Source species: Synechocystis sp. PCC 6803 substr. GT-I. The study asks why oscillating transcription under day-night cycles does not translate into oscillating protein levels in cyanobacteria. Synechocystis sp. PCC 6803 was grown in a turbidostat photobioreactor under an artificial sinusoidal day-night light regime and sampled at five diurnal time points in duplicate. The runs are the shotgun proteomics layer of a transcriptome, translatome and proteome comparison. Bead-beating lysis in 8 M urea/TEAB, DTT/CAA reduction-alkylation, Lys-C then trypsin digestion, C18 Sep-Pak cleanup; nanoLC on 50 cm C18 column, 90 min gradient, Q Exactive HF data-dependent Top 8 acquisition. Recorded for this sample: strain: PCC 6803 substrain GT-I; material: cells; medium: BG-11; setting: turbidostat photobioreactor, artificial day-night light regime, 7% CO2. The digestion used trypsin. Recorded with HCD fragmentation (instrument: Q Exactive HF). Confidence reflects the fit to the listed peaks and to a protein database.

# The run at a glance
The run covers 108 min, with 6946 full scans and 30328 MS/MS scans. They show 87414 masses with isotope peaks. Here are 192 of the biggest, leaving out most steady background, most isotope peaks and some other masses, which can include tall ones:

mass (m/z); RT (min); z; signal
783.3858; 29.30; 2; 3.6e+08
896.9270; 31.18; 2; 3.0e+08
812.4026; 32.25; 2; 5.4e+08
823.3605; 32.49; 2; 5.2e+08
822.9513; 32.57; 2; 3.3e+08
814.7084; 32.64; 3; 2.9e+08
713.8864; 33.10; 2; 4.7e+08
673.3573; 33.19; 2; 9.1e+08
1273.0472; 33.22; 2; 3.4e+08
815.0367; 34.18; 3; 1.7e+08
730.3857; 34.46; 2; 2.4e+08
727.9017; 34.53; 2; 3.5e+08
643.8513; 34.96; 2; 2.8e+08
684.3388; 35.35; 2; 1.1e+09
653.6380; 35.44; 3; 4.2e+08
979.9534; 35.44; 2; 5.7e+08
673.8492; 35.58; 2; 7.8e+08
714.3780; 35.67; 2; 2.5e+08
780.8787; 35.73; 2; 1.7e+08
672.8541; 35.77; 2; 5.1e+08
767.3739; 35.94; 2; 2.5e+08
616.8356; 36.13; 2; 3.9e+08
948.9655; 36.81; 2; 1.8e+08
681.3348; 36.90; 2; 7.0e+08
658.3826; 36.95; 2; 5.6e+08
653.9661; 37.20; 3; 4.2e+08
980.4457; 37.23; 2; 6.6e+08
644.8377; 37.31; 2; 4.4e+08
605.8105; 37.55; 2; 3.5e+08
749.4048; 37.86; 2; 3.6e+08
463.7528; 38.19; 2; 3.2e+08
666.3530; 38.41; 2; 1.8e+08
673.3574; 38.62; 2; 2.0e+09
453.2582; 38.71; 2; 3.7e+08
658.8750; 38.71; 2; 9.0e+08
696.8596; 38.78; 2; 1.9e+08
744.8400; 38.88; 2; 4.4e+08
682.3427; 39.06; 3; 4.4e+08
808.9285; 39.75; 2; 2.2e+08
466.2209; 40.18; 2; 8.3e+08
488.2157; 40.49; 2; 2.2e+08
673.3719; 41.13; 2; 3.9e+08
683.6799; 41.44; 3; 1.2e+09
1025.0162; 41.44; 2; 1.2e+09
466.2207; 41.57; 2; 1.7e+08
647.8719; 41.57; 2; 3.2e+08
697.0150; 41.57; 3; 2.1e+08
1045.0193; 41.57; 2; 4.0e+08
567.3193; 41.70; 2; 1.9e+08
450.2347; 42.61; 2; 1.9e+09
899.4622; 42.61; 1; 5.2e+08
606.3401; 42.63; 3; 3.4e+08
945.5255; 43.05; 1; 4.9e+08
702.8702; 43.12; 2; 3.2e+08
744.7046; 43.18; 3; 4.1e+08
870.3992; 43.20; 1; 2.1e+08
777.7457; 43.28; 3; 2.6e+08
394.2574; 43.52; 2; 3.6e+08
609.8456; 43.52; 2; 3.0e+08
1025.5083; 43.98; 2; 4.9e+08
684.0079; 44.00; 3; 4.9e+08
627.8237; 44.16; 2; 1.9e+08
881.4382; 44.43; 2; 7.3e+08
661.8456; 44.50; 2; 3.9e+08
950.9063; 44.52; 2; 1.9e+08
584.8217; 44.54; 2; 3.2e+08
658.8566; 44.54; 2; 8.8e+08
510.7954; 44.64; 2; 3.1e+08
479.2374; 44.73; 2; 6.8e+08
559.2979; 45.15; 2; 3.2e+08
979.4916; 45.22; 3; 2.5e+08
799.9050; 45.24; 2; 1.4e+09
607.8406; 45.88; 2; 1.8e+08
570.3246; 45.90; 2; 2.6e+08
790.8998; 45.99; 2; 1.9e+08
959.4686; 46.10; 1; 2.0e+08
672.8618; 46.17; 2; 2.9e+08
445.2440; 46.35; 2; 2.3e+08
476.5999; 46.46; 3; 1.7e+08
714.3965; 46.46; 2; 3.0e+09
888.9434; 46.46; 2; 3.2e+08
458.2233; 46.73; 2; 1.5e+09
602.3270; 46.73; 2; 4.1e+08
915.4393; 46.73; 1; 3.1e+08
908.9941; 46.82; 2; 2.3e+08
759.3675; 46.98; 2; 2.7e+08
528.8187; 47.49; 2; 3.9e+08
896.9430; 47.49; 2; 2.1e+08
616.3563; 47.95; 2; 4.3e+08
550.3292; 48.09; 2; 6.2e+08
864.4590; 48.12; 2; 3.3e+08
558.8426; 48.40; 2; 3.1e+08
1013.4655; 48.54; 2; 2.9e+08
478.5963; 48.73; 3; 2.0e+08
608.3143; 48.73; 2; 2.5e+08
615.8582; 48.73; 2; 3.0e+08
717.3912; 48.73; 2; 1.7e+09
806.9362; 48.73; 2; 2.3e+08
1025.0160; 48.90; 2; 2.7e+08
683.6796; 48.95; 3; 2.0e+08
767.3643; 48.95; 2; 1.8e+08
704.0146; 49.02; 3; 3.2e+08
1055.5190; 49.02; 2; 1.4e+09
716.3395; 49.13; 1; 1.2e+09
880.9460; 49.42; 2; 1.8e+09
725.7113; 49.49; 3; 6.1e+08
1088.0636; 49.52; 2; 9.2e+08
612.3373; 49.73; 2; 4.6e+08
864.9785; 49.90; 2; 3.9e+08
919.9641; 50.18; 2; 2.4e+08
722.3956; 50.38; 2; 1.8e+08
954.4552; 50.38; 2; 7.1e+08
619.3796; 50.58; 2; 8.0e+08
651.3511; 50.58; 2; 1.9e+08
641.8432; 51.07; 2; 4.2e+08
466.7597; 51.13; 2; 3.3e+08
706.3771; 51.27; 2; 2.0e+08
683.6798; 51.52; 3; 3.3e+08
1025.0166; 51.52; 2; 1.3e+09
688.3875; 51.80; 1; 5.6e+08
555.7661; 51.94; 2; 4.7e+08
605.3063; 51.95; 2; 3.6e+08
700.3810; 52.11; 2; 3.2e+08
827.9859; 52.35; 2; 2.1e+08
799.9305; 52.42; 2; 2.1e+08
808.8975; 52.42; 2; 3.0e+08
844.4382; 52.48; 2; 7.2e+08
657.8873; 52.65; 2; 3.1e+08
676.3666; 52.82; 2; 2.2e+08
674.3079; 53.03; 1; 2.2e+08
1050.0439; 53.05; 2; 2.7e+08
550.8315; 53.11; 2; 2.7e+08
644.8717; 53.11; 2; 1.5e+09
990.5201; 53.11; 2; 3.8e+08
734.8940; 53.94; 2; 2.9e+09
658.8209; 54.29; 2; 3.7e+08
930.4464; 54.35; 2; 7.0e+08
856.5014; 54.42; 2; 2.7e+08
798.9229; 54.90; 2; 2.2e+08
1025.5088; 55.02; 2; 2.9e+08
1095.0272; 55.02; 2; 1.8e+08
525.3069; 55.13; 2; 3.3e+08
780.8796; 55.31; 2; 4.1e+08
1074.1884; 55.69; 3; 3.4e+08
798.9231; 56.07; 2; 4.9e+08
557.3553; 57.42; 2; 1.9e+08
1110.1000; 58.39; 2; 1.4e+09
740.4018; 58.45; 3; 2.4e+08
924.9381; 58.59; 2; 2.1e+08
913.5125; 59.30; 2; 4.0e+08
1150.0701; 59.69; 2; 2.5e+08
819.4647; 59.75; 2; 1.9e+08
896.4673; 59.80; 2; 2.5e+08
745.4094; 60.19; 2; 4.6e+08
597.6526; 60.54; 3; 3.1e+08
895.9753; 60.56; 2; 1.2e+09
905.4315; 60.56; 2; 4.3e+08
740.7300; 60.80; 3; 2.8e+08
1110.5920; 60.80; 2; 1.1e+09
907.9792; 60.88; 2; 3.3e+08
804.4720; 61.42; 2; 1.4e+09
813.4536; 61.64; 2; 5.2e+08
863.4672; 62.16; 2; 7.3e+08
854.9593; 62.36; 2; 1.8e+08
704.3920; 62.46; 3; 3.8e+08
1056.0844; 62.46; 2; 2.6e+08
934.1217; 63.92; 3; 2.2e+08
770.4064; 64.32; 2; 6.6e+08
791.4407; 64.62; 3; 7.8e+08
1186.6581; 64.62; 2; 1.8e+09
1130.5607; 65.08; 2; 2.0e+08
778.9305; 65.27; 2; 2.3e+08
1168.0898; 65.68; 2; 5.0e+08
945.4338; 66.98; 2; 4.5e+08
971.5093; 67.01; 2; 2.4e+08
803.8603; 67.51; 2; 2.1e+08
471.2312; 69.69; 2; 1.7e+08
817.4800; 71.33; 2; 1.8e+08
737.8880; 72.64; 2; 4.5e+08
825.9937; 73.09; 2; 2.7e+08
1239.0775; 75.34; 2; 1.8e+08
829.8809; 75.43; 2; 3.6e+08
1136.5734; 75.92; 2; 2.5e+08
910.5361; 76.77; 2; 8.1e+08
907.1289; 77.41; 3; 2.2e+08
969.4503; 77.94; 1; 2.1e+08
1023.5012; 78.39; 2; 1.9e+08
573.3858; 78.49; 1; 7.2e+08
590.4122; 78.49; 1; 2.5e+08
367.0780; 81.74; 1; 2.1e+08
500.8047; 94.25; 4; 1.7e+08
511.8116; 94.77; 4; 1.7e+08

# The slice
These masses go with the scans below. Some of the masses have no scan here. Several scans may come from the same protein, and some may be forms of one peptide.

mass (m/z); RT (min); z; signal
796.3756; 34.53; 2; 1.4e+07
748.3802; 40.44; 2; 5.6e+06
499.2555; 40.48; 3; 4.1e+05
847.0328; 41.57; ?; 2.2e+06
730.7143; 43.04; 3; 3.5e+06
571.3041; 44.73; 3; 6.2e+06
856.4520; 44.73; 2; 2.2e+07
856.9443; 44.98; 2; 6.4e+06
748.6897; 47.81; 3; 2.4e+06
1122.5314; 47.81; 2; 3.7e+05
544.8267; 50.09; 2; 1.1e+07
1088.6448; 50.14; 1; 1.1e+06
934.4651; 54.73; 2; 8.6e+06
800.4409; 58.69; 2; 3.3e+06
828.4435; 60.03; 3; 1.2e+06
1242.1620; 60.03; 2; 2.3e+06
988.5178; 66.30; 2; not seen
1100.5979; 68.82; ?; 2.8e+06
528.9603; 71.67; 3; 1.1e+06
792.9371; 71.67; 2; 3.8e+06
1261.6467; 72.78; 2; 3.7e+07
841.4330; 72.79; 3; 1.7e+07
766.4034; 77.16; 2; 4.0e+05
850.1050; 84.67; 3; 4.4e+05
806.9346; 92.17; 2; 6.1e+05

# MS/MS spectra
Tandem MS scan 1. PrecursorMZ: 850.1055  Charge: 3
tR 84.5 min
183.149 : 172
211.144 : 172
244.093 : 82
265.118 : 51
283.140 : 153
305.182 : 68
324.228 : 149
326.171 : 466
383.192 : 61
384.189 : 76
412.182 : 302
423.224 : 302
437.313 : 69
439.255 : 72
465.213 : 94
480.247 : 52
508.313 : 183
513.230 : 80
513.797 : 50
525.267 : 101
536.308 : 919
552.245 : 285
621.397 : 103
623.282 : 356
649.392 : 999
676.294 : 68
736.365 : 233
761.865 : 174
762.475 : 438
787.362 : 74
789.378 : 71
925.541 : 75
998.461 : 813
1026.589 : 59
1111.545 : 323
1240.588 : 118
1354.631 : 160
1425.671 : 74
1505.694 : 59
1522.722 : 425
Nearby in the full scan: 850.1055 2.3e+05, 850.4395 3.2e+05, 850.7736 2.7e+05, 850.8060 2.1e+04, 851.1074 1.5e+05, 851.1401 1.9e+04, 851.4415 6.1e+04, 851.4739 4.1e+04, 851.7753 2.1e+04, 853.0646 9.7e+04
Likeliest peptide: [Delta:H(2)C(2)]-LADPLLIYTPANEIFDIASC[Carbamidomethyl]SAK (probable, 90%)
From: Sll1785 protein (sll1785, P73600)
Annotation: 305.182 y3 +SAK | 465.213 y4 +C[Carbamidomethyl] | 552.245 y5 +S | 623.282 y6 +A | 736.365 y7 +I | 998.461 y9 +FD | 1111.545 y10 +I | 1240.588 y11 +E | 1354.631 y12 +N | 1425.671 y13 +A | 1522.722 y14 +P | 761.865 y14^2+ | 211.144 b2 +[Delta:H(2)C(2)]-LA | 326.171 b3 +D | 423.224 b4 +P | 536.308 b5 +L | 649.392 b6 +L | 762.475 b7 +I | 925.541 b8 +Y | 1026.589 b9 +T | 1505.694 y14-NH3 | 183.149 a2 | 508.313 a5 | 621.397 a6 | 244.093 NE internal | 265.118 YT internal | 283.140 PAN internal | 324.228 PLL internal | 384.189 TPAN internal | 412.182 PANE internal | 437.313 PLLI internal | 439.255 DPLL internal | 525.267 PANEI internal

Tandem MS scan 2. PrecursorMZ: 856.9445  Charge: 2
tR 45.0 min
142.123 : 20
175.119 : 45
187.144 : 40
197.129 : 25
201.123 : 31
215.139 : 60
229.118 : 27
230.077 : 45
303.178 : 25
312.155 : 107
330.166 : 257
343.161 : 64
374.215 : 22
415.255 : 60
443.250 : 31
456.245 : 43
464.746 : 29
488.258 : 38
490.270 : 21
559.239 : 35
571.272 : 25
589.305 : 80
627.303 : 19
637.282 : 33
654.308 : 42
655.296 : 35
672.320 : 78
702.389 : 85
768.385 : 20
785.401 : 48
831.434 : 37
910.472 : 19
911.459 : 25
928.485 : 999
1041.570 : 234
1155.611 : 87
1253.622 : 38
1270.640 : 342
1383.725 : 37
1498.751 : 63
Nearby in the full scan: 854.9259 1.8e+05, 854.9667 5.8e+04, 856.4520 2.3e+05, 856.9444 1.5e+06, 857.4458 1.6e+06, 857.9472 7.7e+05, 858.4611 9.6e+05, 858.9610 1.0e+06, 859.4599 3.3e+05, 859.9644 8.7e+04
Likeliest peptide: ITDLN[Deamidated]NLPELTNAQR (secure, 98%)
From: Sll1785 protein (sll1785, P73600)
Annotation: 175.119 y1 +R | 303.178 y2 +Q | 374.215 y3 +A | 488.258 y4 +N | 589.305 y5 +T | 702.389 y6 +L | 831.434 y7 +E | 928.485 y8 +P | 464.746 y8^2+ | 1041.570 y9 +L | 1155.611 y10 +N | 1270.640 y11 +N[Deamidated] | 1383.725 y12 +L | 1498.751 y13 +D | 215.139 b2 +IT | 330.166 b3 +D | 443.250 b4 +L | 672.320 b6 +N[Deamidated]N | 785.401 b7 +L | 910.472 y8-H2O | 911.459 y8-NH3 | 1253.622 y11-NH3 | 197.129 b2-H2O | 312.155 b3-H2O | 654.308 b6-H2O | 655.296 b6-NH3 | 768.385 b7-NH3 | 187.144 a2 | 415.255 a4 | 201.123 DL-CO internal | 229.118 DL internal | 230.077 N[Deamidated]N internal | 343.161 LN[Deamidated]N internal | 456.245 LN[Deamidated]NL internal

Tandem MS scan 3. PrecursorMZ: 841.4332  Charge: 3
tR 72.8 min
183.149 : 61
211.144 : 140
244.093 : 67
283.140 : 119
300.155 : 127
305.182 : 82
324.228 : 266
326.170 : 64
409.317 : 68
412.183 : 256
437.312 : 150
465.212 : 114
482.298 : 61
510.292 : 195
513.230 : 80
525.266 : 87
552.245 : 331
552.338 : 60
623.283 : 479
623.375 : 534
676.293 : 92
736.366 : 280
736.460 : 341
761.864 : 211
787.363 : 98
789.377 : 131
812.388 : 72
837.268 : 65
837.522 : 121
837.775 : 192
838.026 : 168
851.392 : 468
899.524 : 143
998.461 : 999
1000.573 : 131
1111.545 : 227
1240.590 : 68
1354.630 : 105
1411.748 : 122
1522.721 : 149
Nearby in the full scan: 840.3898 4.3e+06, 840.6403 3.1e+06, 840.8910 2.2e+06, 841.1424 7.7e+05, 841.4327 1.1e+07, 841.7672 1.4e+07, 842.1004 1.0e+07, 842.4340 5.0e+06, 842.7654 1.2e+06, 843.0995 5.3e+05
Compared with scan 1, this peptide measures about 26.02 Da lighter. The peaks in common include that scan's y6, y7, y9, y10, y11, y12, y14 and y14^2+. Shifted by that mass: that scan's b3 to 300.155, b5 to 510.292, b6 to 623.375, b7 to 736.460, b8 to 899.524.
Likeliest peptide: LADPLLIYTPANEIFDIASC[Carbamidomethyl]SAK (secure, 99%)
From: Sll1785 protein (sll1785, P73600)
Annotation: 305.182 y3 +SAK | 465.212 y4 +C[Carbamidomethyl] | 552.245 y5 +S | 623.283 y6 +A | 736.366 y7 +I | 851.392 y8 +D | 998.461 y9 +F | 1111.545 y10 +I | 1240.590 y11 +E | 1354.630 y12 +N | 1522.721 y14 +PA | 761.864 y14^2+ | 812.388 y15^2+ +T | 300.155 b3 +LAD | 510.292 b5 +PL | 623.375 b6 +L | 736.460 b7 +I | 899.524 b8 +Y | 1000.573 b9 +T | 1411.748 b13 | 482.298 a5 | 183.149 PL-CO internal | 211.144 PL internal | 244.093 NE internal | 283.140 PAN internal | 324.228 PLL internal | 326.170 DPL internal | 412.183 PANE internal | 437.312 PLLI internal | 525.266 PANEI internal

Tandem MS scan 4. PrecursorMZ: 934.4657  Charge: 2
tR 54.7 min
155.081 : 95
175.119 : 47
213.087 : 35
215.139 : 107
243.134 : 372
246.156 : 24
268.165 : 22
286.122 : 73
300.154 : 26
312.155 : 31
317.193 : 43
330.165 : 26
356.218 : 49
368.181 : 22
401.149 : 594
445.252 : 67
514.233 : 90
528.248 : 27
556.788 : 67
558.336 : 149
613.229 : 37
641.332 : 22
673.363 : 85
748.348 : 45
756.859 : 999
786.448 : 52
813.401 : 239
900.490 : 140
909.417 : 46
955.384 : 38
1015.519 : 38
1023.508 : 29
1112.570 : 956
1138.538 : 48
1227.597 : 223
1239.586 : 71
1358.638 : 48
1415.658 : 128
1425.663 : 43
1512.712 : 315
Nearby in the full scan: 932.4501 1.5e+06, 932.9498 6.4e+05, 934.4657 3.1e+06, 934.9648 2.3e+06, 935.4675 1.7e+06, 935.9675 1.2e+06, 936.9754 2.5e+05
Likeliest peptide: LELPGMDPDNLDIQAAR (secure, 99%)
From: 16.6 kDa small heat shock protein, molecular chaperon (hsp17, P72977)
Annotation: 175.119 y1 +R | 246.156 y2 +A | 317.193 y3 +A | 445.252 y4 +Q | 558.336 y5 +I | 673.363 y6 +D | 786.448 y7 +L | 900.490 y8 +N | 1015.519 y9 +D | 1112.570 y10 +P | 556.788 y10^2+ | 1227.597 y11 +D | 1358.638 y12 +M | 1415.658 y13 +G | 1512.712 y14 +P | 756.859 y14^2+ | 813.401 y15^2+ +L | 243.134 b2 +LE | 356.218 b3 +L | 641.332 b6 +PGM | 748.348 y14-NH3^2+ | 215.139 a2 | 155.081 PG internal | 213.087 DP internal | 268.165 LPG internal | 286.122 PGM internal | 401.149 PGMD internal | 613.229 PGMDPD internal

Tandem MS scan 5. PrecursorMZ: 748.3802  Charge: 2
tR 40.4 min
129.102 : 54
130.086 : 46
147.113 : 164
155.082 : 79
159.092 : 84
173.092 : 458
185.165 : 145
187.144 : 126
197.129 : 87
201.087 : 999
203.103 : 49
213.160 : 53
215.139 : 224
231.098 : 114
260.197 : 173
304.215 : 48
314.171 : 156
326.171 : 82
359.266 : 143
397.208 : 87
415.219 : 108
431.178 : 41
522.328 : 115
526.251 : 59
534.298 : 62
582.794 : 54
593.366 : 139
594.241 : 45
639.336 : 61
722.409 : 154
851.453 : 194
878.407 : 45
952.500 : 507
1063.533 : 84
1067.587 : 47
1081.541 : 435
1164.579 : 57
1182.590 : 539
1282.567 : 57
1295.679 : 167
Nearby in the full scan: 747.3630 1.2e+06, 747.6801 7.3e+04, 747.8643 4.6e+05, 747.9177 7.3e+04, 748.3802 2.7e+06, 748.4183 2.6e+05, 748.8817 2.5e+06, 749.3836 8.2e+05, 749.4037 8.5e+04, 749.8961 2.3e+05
Likeliest peptide: AELTETEEAYVLK (secure, 99%)
From: 16.6 kDa small heat shock protein, molecular chaperon (hsp17, P72977)
Annotation: 147.113 y1 +K | 260.197 y2 +L | 359.266 y3 +V | 522.328 y4 +Y | 593.366 y5 +A | 722.409 y6 +E | 851.453 y7 +E | 952.500 y8 +T | 1081.541 y9 +E | 1182.590 y10 +T | 1295.679 y11 +L | 201.087 b2 +AE | 314.171 b3 +L | 415.219 b4 +T | 129.102 y1-H2O | 130.086 y1-NH3 | 1063.533 y9-H2O | 1164.579 y10-H2O | 582.794 y10-H2O^2+ | 639.336 y11-H2O^2+ | 397.208 b4-H2O | 526.251 b5-H2O | 173.092 a2 | 185.165 VL-CO internal | 187.144 LT-CO internal | 197.129 LT-H2O internal | 203.103 TE-CO internal | 213.160 VL internal | 215.139 LT internal | 231.098 TE internal | 431.178 TEEA internal

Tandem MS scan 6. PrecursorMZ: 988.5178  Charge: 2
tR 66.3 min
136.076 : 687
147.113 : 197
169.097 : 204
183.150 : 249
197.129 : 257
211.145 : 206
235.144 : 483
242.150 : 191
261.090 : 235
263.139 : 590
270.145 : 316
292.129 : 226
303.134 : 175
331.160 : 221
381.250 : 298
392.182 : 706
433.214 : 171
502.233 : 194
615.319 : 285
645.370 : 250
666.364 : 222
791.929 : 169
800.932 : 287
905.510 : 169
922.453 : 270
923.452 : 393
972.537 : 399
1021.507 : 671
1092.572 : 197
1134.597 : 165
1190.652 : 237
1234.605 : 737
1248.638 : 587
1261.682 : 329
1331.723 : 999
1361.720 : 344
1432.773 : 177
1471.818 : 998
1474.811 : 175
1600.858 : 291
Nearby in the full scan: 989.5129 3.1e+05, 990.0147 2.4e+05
Likeliest peptide: MEIQLINIGFGN[Deamidated]IVSGNR (probable, 85%); another sequence or form (outside chance, 15%)
From: Putative regulatory protein ssl2874 (ssl2874, P74607)
Annotation: 433.214 y4 | 645.370 y6 +IV | 1021.507 y10 | 1134.597 y11 +I | 1248.638 y12 +N | 1361.720 y13 +I | 1474.811 y14 +L | 261.090 b2 +ME | 502.233 b4 +IQ | 615.319 b5 +L

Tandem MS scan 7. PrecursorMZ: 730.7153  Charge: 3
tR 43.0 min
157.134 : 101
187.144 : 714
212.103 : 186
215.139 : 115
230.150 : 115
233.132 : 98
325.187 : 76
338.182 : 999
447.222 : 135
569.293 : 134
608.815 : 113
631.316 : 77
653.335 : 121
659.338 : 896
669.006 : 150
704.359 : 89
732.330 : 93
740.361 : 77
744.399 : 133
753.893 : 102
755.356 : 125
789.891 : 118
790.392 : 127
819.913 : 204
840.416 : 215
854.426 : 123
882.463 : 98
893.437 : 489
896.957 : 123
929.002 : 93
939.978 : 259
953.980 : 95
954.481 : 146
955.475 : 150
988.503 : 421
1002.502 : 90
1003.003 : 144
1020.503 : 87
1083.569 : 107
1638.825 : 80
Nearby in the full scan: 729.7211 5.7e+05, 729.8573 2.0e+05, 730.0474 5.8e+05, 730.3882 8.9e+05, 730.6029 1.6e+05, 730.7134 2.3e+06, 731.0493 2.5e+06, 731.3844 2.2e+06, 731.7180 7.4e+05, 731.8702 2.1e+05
Likeliest peptide: TLPN[Deamidated]GTVVGEVTKPETIN[Deamidated]YR (probable, 90%)
From: DNA-directed RNA polymerase subunit gamma (rpoC1, P74177)
Annotation: 338.182 y2 +YR | 893.437 y7 | 447.222 y7^2+ | 704.359 y12^2+ | 753.893 y13^2+ +V | 882.463 y16^2+ +GTV | 939.978 y17^2+ +N[Deamidated] | 988.503 y18^2+ +P | 659.338 y18^3+ | 215.139 b2 +TL | 187.144 a2 | 230.150 TK internal | 569.293 PN[Deamidated]GTVV internal

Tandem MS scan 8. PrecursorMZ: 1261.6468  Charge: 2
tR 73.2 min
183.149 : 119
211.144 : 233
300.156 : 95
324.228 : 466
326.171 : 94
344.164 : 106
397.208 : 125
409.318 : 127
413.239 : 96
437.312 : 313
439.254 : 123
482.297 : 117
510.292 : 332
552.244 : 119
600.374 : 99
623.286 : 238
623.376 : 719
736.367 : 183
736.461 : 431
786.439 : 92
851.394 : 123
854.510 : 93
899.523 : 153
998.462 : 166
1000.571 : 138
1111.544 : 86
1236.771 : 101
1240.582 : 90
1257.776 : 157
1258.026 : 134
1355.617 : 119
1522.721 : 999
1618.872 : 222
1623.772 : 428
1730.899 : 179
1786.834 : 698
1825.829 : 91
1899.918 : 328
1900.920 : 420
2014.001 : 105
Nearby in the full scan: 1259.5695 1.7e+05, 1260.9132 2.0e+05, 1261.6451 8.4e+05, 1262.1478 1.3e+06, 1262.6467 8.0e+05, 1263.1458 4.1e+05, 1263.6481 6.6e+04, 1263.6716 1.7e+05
Same neutral mass as scan 3, in a different charge state and at about the same time. The peaks in common include scan 3's y5, y6, y7, y8, y9, y10, y11 and y14.
Likeliest peptide: LADPLLIYTPANEIFDIASC[Carbamidomethyl]SAK (secure, 99%)
From: Sll1785 protein (sll1785, P73600)
Annotation: 552.244 y5 | 623.286 y6 +A | 736.367 y7 +I | 851.394 y8 +D | 998.462 y9 +F | 1111.544 y10 +I | 1240.582 y11 +E | 1522.721 y14 +PAN | 1623.772 y15 +T | 1786.834 y16 +Y | 1899.918 y17 +I | 300.156 b3 +LAD | 397.208 b4 +P | 510.292 b5 +L | 623.376 b6 +L | 736.461 b7 +I | 899.523 b8 +Y | 1000.571 b9 +T | 482.297 a5 | 183.149 PL-CO internal | 211.144 PL internal | 324.228 PLL internal | 326.171 DPL internal | 437.312 PLLI internal | 439.254 DPLL internal | 600.374 PLLIY internal | 1900.920 y17 isotope

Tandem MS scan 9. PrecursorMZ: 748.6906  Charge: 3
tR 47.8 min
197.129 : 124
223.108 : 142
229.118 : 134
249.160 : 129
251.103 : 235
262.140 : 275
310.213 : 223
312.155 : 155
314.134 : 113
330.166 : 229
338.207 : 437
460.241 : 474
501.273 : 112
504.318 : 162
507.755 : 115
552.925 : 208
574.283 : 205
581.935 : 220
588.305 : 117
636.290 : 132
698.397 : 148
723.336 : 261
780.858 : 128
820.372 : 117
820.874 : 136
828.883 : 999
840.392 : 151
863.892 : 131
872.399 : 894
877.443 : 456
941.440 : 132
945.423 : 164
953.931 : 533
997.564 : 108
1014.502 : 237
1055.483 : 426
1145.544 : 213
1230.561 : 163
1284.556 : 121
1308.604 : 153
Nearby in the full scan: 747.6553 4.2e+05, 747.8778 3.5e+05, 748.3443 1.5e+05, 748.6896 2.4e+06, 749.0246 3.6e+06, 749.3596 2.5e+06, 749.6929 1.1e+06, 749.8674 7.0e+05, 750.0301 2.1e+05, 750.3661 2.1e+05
Likeliest peptide: [Gln->pyro-Glu]-QLIYSPNHYMHGFVNPTDK (secure, 99%)
From: Sll1785 protein (sll1785, P73600)
Annotation: 262.140 y2 +DK | 460.241 y4 +PT | 574.283 y5 +N | 877.443 y8 +GFV | 1014.502 y9 +H | 507.755 y9^2+ | 1145.544 y10 +M | 1308.604 y11 +Y | 723.336 y12^2+ +H | 828.883 y14^2+ +PN | 872.399 y15^2+ +S | 953.931 y16^2+ +Y | 636.290 y16^3+ | 338.207 b3 +[Gln->pyro-Glu]-QLI | 501.273 b4 +Y | 588.305 b5 +S | 1230.561 b10 | 941.440 b16^2+ | 820.372 y14-NH3^2+ | 863.892 y15-NH3^2+ | 945.423 y16-NH3^2+ | 197.129 a2 | 310.213 a3 | 223.108 YS-CO internal | 251.103 YS internal | 314.134 PTD internal | 820.874 y14-NH3^2+ isotope

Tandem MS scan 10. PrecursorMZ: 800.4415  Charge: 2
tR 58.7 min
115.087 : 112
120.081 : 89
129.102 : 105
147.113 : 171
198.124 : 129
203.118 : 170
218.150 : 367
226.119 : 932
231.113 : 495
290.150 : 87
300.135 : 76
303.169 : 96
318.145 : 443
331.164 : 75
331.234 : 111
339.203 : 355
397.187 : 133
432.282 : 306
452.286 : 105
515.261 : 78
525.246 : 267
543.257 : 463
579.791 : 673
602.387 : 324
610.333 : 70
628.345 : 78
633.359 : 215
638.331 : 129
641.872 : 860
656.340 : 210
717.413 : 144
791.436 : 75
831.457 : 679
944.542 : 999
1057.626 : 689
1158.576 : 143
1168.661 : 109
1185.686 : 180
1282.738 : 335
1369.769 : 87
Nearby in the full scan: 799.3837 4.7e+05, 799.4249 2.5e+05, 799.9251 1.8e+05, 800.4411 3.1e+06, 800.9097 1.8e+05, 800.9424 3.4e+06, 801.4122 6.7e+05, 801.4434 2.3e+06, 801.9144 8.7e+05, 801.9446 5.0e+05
Likeliest peptide: [Delta:H(2)C(2)]-FGSPQIINDGITIAK (favoured, 80%); another sequence or form (outside chance, 20%)
From: Chaperonin GroEL 1 (groEL1, Q05972), if the peptide is right
Annotation: 147.113 y1 +K | 218.150 y2 +A | 331.234 y3 +I | 432.282 y4 +T | 602.387 y6 +GI | 717.413 y7 +D | 831.457 y8 +N | 944.542 y9 +I | 1057.626 y10 +I | 1185.686 y11 +Q | 1282.738 y12 +P | 641.872 y12^2+ | 1369.769 y13 +S | 231.113 b2 +[Delta:H(2)C(2)]-FG | 318.145 b3 +S | 543.257 b5 +PQ | 656.340 b6 +I | 129.102 y1-H2O | 1168.661 y11-NH3 | 633.359 y12-NH3^2+ | 300.135 b3-H2O | 397.187 b4-H2O | 525.246 b5-H2O | 638.331 b6-H2O | 203.118 a2 | 290.150 a3 | 515.261 a5 | 628.345 a6 | 791.436 precursor-H2O^2+ | 198.124 PQ-CO internal | 226.119 PQ internal | 339.203 PQI internal | 452.286 PQII internal | 120.081 imm(F)

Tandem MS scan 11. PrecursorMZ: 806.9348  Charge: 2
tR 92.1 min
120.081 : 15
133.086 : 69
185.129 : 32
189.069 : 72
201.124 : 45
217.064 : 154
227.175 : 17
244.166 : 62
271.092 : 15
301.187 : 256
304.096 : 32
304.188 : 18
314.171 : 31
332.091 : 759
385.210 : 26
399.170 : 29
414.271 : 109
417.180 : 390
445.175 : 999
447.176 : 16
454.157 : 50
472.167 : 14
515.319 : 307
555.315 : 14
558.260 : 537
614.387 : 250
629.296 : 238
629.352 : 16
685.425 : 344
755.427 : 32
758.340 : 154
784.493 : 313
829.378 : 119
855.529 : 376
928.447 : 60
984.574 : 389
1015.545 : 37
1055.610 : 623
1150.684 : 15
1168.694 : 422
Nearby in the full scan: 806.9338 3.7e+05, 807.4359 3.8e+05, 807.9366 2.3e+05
Likeliest peptide: [Formyl]-GMDILAEAVAVTLGPK (probable, 90%)
From: Chaperonin GroEL 1 (groEL1, Q05972)
Annotation: 244.166 y2 +PK | 301.187 y3 +G | 414.271 y4 +L | 515.319 y5 +T | 614.387 y6 +V | 685.425 y7 +A | 784.493 y8 +V | 855.529 y9 +A | 984.574 y10 +E | 1055.610 y11 +A | 1168.694 y12 +L | 217.064 b2 +[Formyl]-GM | 332.091 b3 +D | 445.175 b4 +I | 558.260 b5 +L | 629.296 b6 +A | 758.340 b7 +E | 829.378 b8 +A | 928.447 b9 +V | 1150.684 y12-H2O | 755.427 y15-H2O^2+ | 189.069 a2 | 304.096 a3 | 417.180 a4 | 185.129 LA internal | 201.124 VT internal | 227.175 IL internal | 314.171 LAE internal | 385.210 LAEA internal

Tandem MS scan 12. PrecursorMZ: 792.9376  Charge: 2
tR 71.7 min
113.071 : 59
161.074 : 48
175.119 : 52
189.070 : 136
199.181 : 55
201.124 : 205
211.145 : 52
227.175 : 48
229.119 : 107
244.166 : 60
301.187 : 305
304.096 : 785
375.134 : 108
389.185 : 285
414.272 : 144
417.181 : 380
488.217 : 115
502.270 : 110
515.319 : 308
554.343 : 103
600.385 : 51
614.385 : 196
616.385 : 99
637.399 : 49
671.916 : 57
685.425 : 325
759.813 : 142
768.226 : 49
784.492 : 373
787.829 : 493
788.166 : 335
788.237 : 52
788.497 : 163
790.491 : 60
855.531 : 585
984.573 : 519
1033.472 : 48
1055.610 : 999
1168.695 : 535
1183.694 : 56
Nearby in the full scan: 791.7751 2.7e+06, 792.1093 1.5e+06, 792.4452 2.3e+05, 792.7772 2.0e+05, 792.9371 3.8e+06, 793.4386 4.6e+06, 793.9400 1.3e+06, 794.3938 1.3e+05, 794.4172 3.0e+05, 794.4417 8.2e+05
Compared with scan 11, the neutral mass is about 27.99 Da lighter. Shared peaks include that scan's y5, y6, y7, y8, y9, y10, y11 and y12. Moved by the same mass: that scan's b2 to 189.070, b3 to 304.096, b4 to 417.181.
Likeliest peptide: GMDILAEAVAVTLGPK (secure, 99%)
From: Chaperonin GroEL 1 (groEL1, Q05972)
Annotation: 244.166 y2 +PK | 301.187 y3 +G | 414.272 y4 +L | 515.319 y5 +T | 614.385 y6 +V | 685.425 y7 +A | 784.492 y8 +V | 855.531 y9 +A | 984.573 y10 +E | 1055.610 y11 +A | 1168.695 y12 +L | 189.070 b2 +GM | 304.096 b3 +D | 417.181 b4 +I | 161.074 a2 | 389.185 a4 | 199.181 IL-CO internal | 201.124 VT internal | 227.175 IL internal | 229.119 DI internal

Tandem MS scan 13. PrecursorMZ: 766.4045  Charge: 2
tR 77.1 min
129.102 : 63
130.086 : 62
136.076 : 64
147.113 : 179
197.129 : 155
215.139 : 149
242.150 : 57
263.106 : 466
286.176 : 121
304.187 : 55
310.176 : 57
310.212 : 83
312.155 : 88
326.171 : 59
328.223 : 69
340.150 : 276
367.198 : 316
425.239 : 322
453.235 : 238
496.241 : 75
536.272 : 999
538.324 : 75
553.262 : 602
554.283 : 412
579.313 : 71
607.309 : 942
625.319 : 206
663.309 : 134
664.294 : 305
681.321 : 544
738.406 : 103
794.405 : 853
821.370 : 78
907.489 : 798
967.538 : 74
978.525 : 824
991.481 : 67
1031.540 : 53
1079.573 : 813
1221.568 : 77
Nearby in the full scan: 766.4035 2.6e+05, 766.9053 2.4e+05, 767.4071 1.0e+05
Likeliest peptide: [Gln->pyro-Glu]-QDLLTALIQGEGYK (secure, 99%)
From: UPF0053 protein sll1254 (sll1254, P74078)
Annotation: 147.113 y1 +K | 310.176 y2 +Y | 367.198 y3 +G | 496.241 y4 +E | 553.262 y5 +G | 681.321 y6 +Q | 794.405 y7 +I | 907.489 y8 +L | 978.525 y9 +A | 1079.573 y10 +T | 340.150 b3 +[Gln->pyro-Glu]-QDL | 453.235 b4 +L | 554.283 b5 +T | 625.319 b6 +A | 738.406 b7 +L | 129.102 y1-H2O | 130.086 y1-NH3 | 663.309 y6-H2O | 664.294 y6-NH3 | 536.272 b5-H2O | 607.309 b6-H2O | 312.155 a3 | 425.239 a4 | 197.129 LT-H2O internal | 215.139 LT internal | 242.150 IQ internal | 286.176 LTA internal | 310.212 LLT-H2O internal | 328.223 LLT internal | 136.076 imm(Y)

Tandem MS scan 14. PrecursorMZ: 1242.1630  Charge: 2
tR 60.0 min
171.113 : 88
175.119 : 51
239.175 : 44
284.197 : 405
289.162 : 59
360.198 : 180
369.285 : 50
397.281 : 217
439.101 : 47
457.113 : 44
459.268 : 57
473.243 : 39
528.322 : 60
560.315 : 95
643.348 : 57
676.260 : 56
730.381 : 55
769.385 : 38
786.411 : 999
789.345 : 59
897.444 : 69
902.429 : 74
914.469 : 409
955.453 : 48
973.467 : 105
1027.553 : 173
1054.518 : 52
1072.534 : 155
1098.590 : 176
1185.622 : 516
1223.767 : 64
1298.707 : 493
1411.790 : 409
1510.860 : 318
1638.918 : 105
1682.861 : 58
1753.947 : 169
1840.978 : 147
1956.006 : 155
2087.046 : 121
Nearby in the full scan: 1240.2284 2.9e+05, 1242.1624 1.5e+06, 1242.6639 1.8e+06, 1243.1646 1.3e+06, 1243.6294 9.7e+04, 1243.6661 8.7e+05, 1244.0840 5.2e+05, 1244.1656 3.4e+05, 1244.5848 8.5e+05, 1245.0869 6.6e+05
Likeliest peptide: AVIIMDSN[Deamidated]QVILSAIQPETVANR (secure, 98%)
From: Putative regulatory protein ssl2874 (ssl2874, P74607)
Annotation: 175.119 y1 +R | 289.162 y2 +N | 360.198 y3 +A | 459.268 y4 +V | 560.315 y5 +T | 786.411 y7 +PE | 914.469 y8 +Q | 1027.553 y9 +I | 1098.590 y10 +A | 1411.790 y13 +ILS | 1510.860 y14 +V | 1638.918 y15 +Q | 1753.947 y16 +N[Deamidated] | 1840.978 y17 +S | 1956.006 y18 +D | 2087.046 y19 +M | 171.113 b2 +AV | 284.197 b3 +I | 397.281 b4 +I | 528.322 b5 +M | 643.348 b6 +D | 730.381 b7 +S | 973.467 b9 +N[Deamidated]Q | 1072.534 b10 +V | 1185.622 b11 +I | 1298.707 b12 +L | 769.385 y7-NH3 | 897.444 y8-NH3 | 955.453 b9-H2O | 1054.518 b10-H2O | 369.285 a4 | 473.243 IIMD internal

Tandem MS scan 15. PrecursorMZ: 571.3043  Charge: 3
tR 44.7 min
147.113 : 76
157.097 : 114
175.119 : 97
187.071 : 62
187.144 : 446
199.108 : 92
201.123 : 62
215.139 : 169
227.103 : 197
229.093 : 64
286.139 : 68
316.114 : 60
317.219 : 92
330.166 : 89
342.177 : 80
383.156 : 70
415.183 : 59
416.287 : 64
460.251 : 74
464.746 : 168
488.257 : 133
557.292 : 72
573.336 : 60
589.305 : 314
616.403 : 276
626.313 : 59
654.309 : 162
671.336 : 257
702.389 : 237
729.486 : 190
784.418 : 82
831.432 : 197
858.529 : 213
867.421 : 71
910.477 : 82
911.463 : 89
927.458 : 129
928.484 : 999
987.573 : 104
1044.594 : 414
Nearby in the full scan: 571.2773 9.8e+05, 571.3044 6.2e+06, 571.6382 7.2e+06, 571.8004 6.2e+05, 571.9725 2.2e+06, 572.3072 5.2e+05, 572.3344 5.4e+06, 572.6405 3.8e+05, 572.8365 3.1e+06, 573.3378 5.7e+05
Against scan 2, this peptide measures about 0.98 Da lighter. The peaks in common include scan 2's b3, y1, y4, y5, y6, y7, y8 and y8^2+. Moved by the same mass: scan 2's b6 to 671.336, b7 to 784.418.
Likeliest peptide: ITDLNNLPELTNAQR (secure, 99%)
From: Sll1785 protein (sll1785, P73600)
Annotation: 175.119 y1 +R | 488.257 y4 +NAQ | 589.305 y5 +T | 702.389 y6 +L | 831.432 y7 +E | 928.484 y8 +P | 464.746 y8^2+ | 215.139 b2 +IT | 330.166 b3 +D | 557.292 b5 +LN | 671.336 b6 +N | 784.418 b7 +L | 910.477 y8-H2O | 911.463 y8-NH3 | 654.309 b6-NH3 | 187.144 a2 | 199.108 PE-CO internal | 227.103 PE internal | 229.093 NN internal | 342.177 LNN internal | 626.313 PELTNA internal

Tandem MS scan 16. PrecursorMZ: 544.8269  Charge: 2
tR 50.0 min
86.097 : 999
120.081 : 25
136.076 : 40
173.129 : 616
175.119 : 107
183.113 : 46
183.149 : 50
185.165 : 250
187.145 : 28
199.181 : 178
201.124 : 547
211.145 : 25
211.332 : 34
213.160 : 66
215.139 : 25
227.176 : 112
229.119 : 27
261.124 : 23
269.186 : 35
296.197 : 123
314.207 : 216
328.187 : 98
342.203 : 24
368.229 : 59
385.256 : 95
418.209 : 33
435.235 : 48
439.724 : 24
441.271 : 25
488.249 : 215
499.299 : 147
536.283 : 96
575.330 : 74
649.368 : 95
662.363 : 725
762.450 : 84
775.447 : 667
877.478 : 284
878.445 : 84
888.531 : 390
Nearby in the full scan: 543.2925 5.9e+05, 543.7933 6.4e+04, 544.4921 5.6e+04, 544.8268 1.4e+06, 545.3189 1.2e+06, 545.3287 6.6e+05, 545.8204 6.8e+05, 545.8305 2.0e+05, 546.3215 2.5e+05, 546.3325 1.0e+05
Likeliest peptide: SLILYNPLR (secure, 99%)
From: 16.6 kDa small heat shock protein, molecular chaperon (hsp17, P72977)
Annotation: 175.119 y1 +R | 385.256 y3 +PL | 499.299 y4 +N | 662.363 y5 +Y | 775.447 y6 +L | 888.531 y7 +I | 201.124 b2 +SL | 314.207 b3 +I | 368.229 y3-NH3 | 183.113 b2-H2O | 296.197 b3-H2O | 173.129 a2 | 183.149 PL-CO internal | 199.181 LI-CO internal | 211.145 PL internal | 227.176 LI internal | 488.249 LYNP internal | 86.097 imm(L/I) | 136.076 imm(Y)
Likely interfering peptide: VIDLLTPYR, 2+, precursor 545.32. Ions: 213.160 b2 | 328.187 b3 | 435.235 y3 | 441.271 b4 | 536.283 y4 | 649.368 y5 | 762.450 y6 | 877.478 y7

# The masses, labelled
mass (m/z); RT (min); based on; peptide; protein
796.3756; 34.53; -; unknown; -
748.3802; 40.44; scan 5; AELTETEEAYVLK; hsp17
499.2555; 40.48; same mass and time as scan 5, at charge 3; AELTETEEAYVLK; hsp17
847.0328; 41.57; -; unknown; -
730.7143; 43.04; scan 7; TLPN[Deamidated]GTVVGEVTKPETIN[Deamidated]YR; rpoC1
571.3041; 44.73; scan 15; ITDLNNLPELTNAQR; Sll1785 protein (P73600)
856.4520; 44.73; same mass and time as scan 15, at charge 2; ITDLNNLPELTNAQR; Sll1785 protein (P73600)
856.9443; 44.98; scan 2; ITDLN[Deamidated]NLPELTNAQR; Sll1785 protein (P73600)
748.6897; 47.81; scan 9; [Gln->pyro-Glu]-QLIYSPNHYMHGFVNPTDK; Sll1785 protein (P73600)
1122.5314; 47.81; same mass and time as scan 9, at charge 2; [Gln->pyro-Glu]-QLIYSPNHYMHGFVNPTDK; Sll1785 protein (P73600)
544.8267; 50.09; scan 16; SLILYNPLR; hsp17
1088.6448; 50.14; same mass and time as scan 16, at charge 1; SLILYNPLR; hsp17
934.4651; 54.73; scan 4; LELPGMDPDNLDIQAAR; hsp17
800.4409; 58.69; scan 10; [Delta:H(2)C(2)]-FGSPQIINDGITIAK (uncertain); groEL1, if the peptide is right
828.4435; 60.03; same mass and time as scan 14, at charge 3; AVIIMDSN[Deamidated]QVILSAIQPETVANR; ssl2874
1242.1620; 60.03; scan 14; AVIIMDSN[Deamidated]QVILSAIQPETVANR; ssl2874
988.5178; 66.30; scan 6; MEIQLINIGFGN[Deamidated]IVSGNR; ssl2874
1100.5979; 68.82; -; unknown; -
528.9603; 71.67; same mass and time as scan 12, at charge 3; GMDILAEAVAVTLGPK; groEL1
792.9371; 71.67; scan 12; GMDILAEAVAVTLGPK; groEL1
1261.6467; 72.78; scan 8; LADPLLIYTPANEIFDIASC[Carbamidomethyl]SAK; Sll1785 protein (P73600)
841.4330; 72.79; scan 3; LADPLLIYTPANEIFDIASC[Carbamidomethyl]SAK; Sll1785 protein (P73600)
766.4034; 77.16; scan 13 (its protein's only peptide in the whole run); [Gln->pyro-Glu]-QDLLTALIQGEGYK; sll1254 (rests on one peptide)
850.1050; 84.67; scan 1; [Delta:H(2)C(2)]-LADPLLIYTPANEIFDIASC[Carbamidomethyl]SAK; Sll1785 protein (P73600)
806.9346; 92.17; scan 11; [Formyl]-GMDILAEAVAVTLGPK; groEL1

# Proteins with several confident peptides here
- Scans 1, 2, 3, 8, 9 and 15: 3 peptides of Sll1785 protein (sll1785, P73600). These scans cover residues 46-68, 139-157 and 192-206 of its 268 residues.
- Scans 4, 5 and 16: 3 peptides of 16.6 kDa small heat shock protein, molecular chaperon (hsp17, P72977). These scans cover residues 2-10 and 43-72 of its 146 residues.
- Scans 6 and 14: 2 peptides of Putative regulatory protein ssl2874 (ssl2874, P74607). These scans cover residues 1-18 and 54-76 of its 89 residues.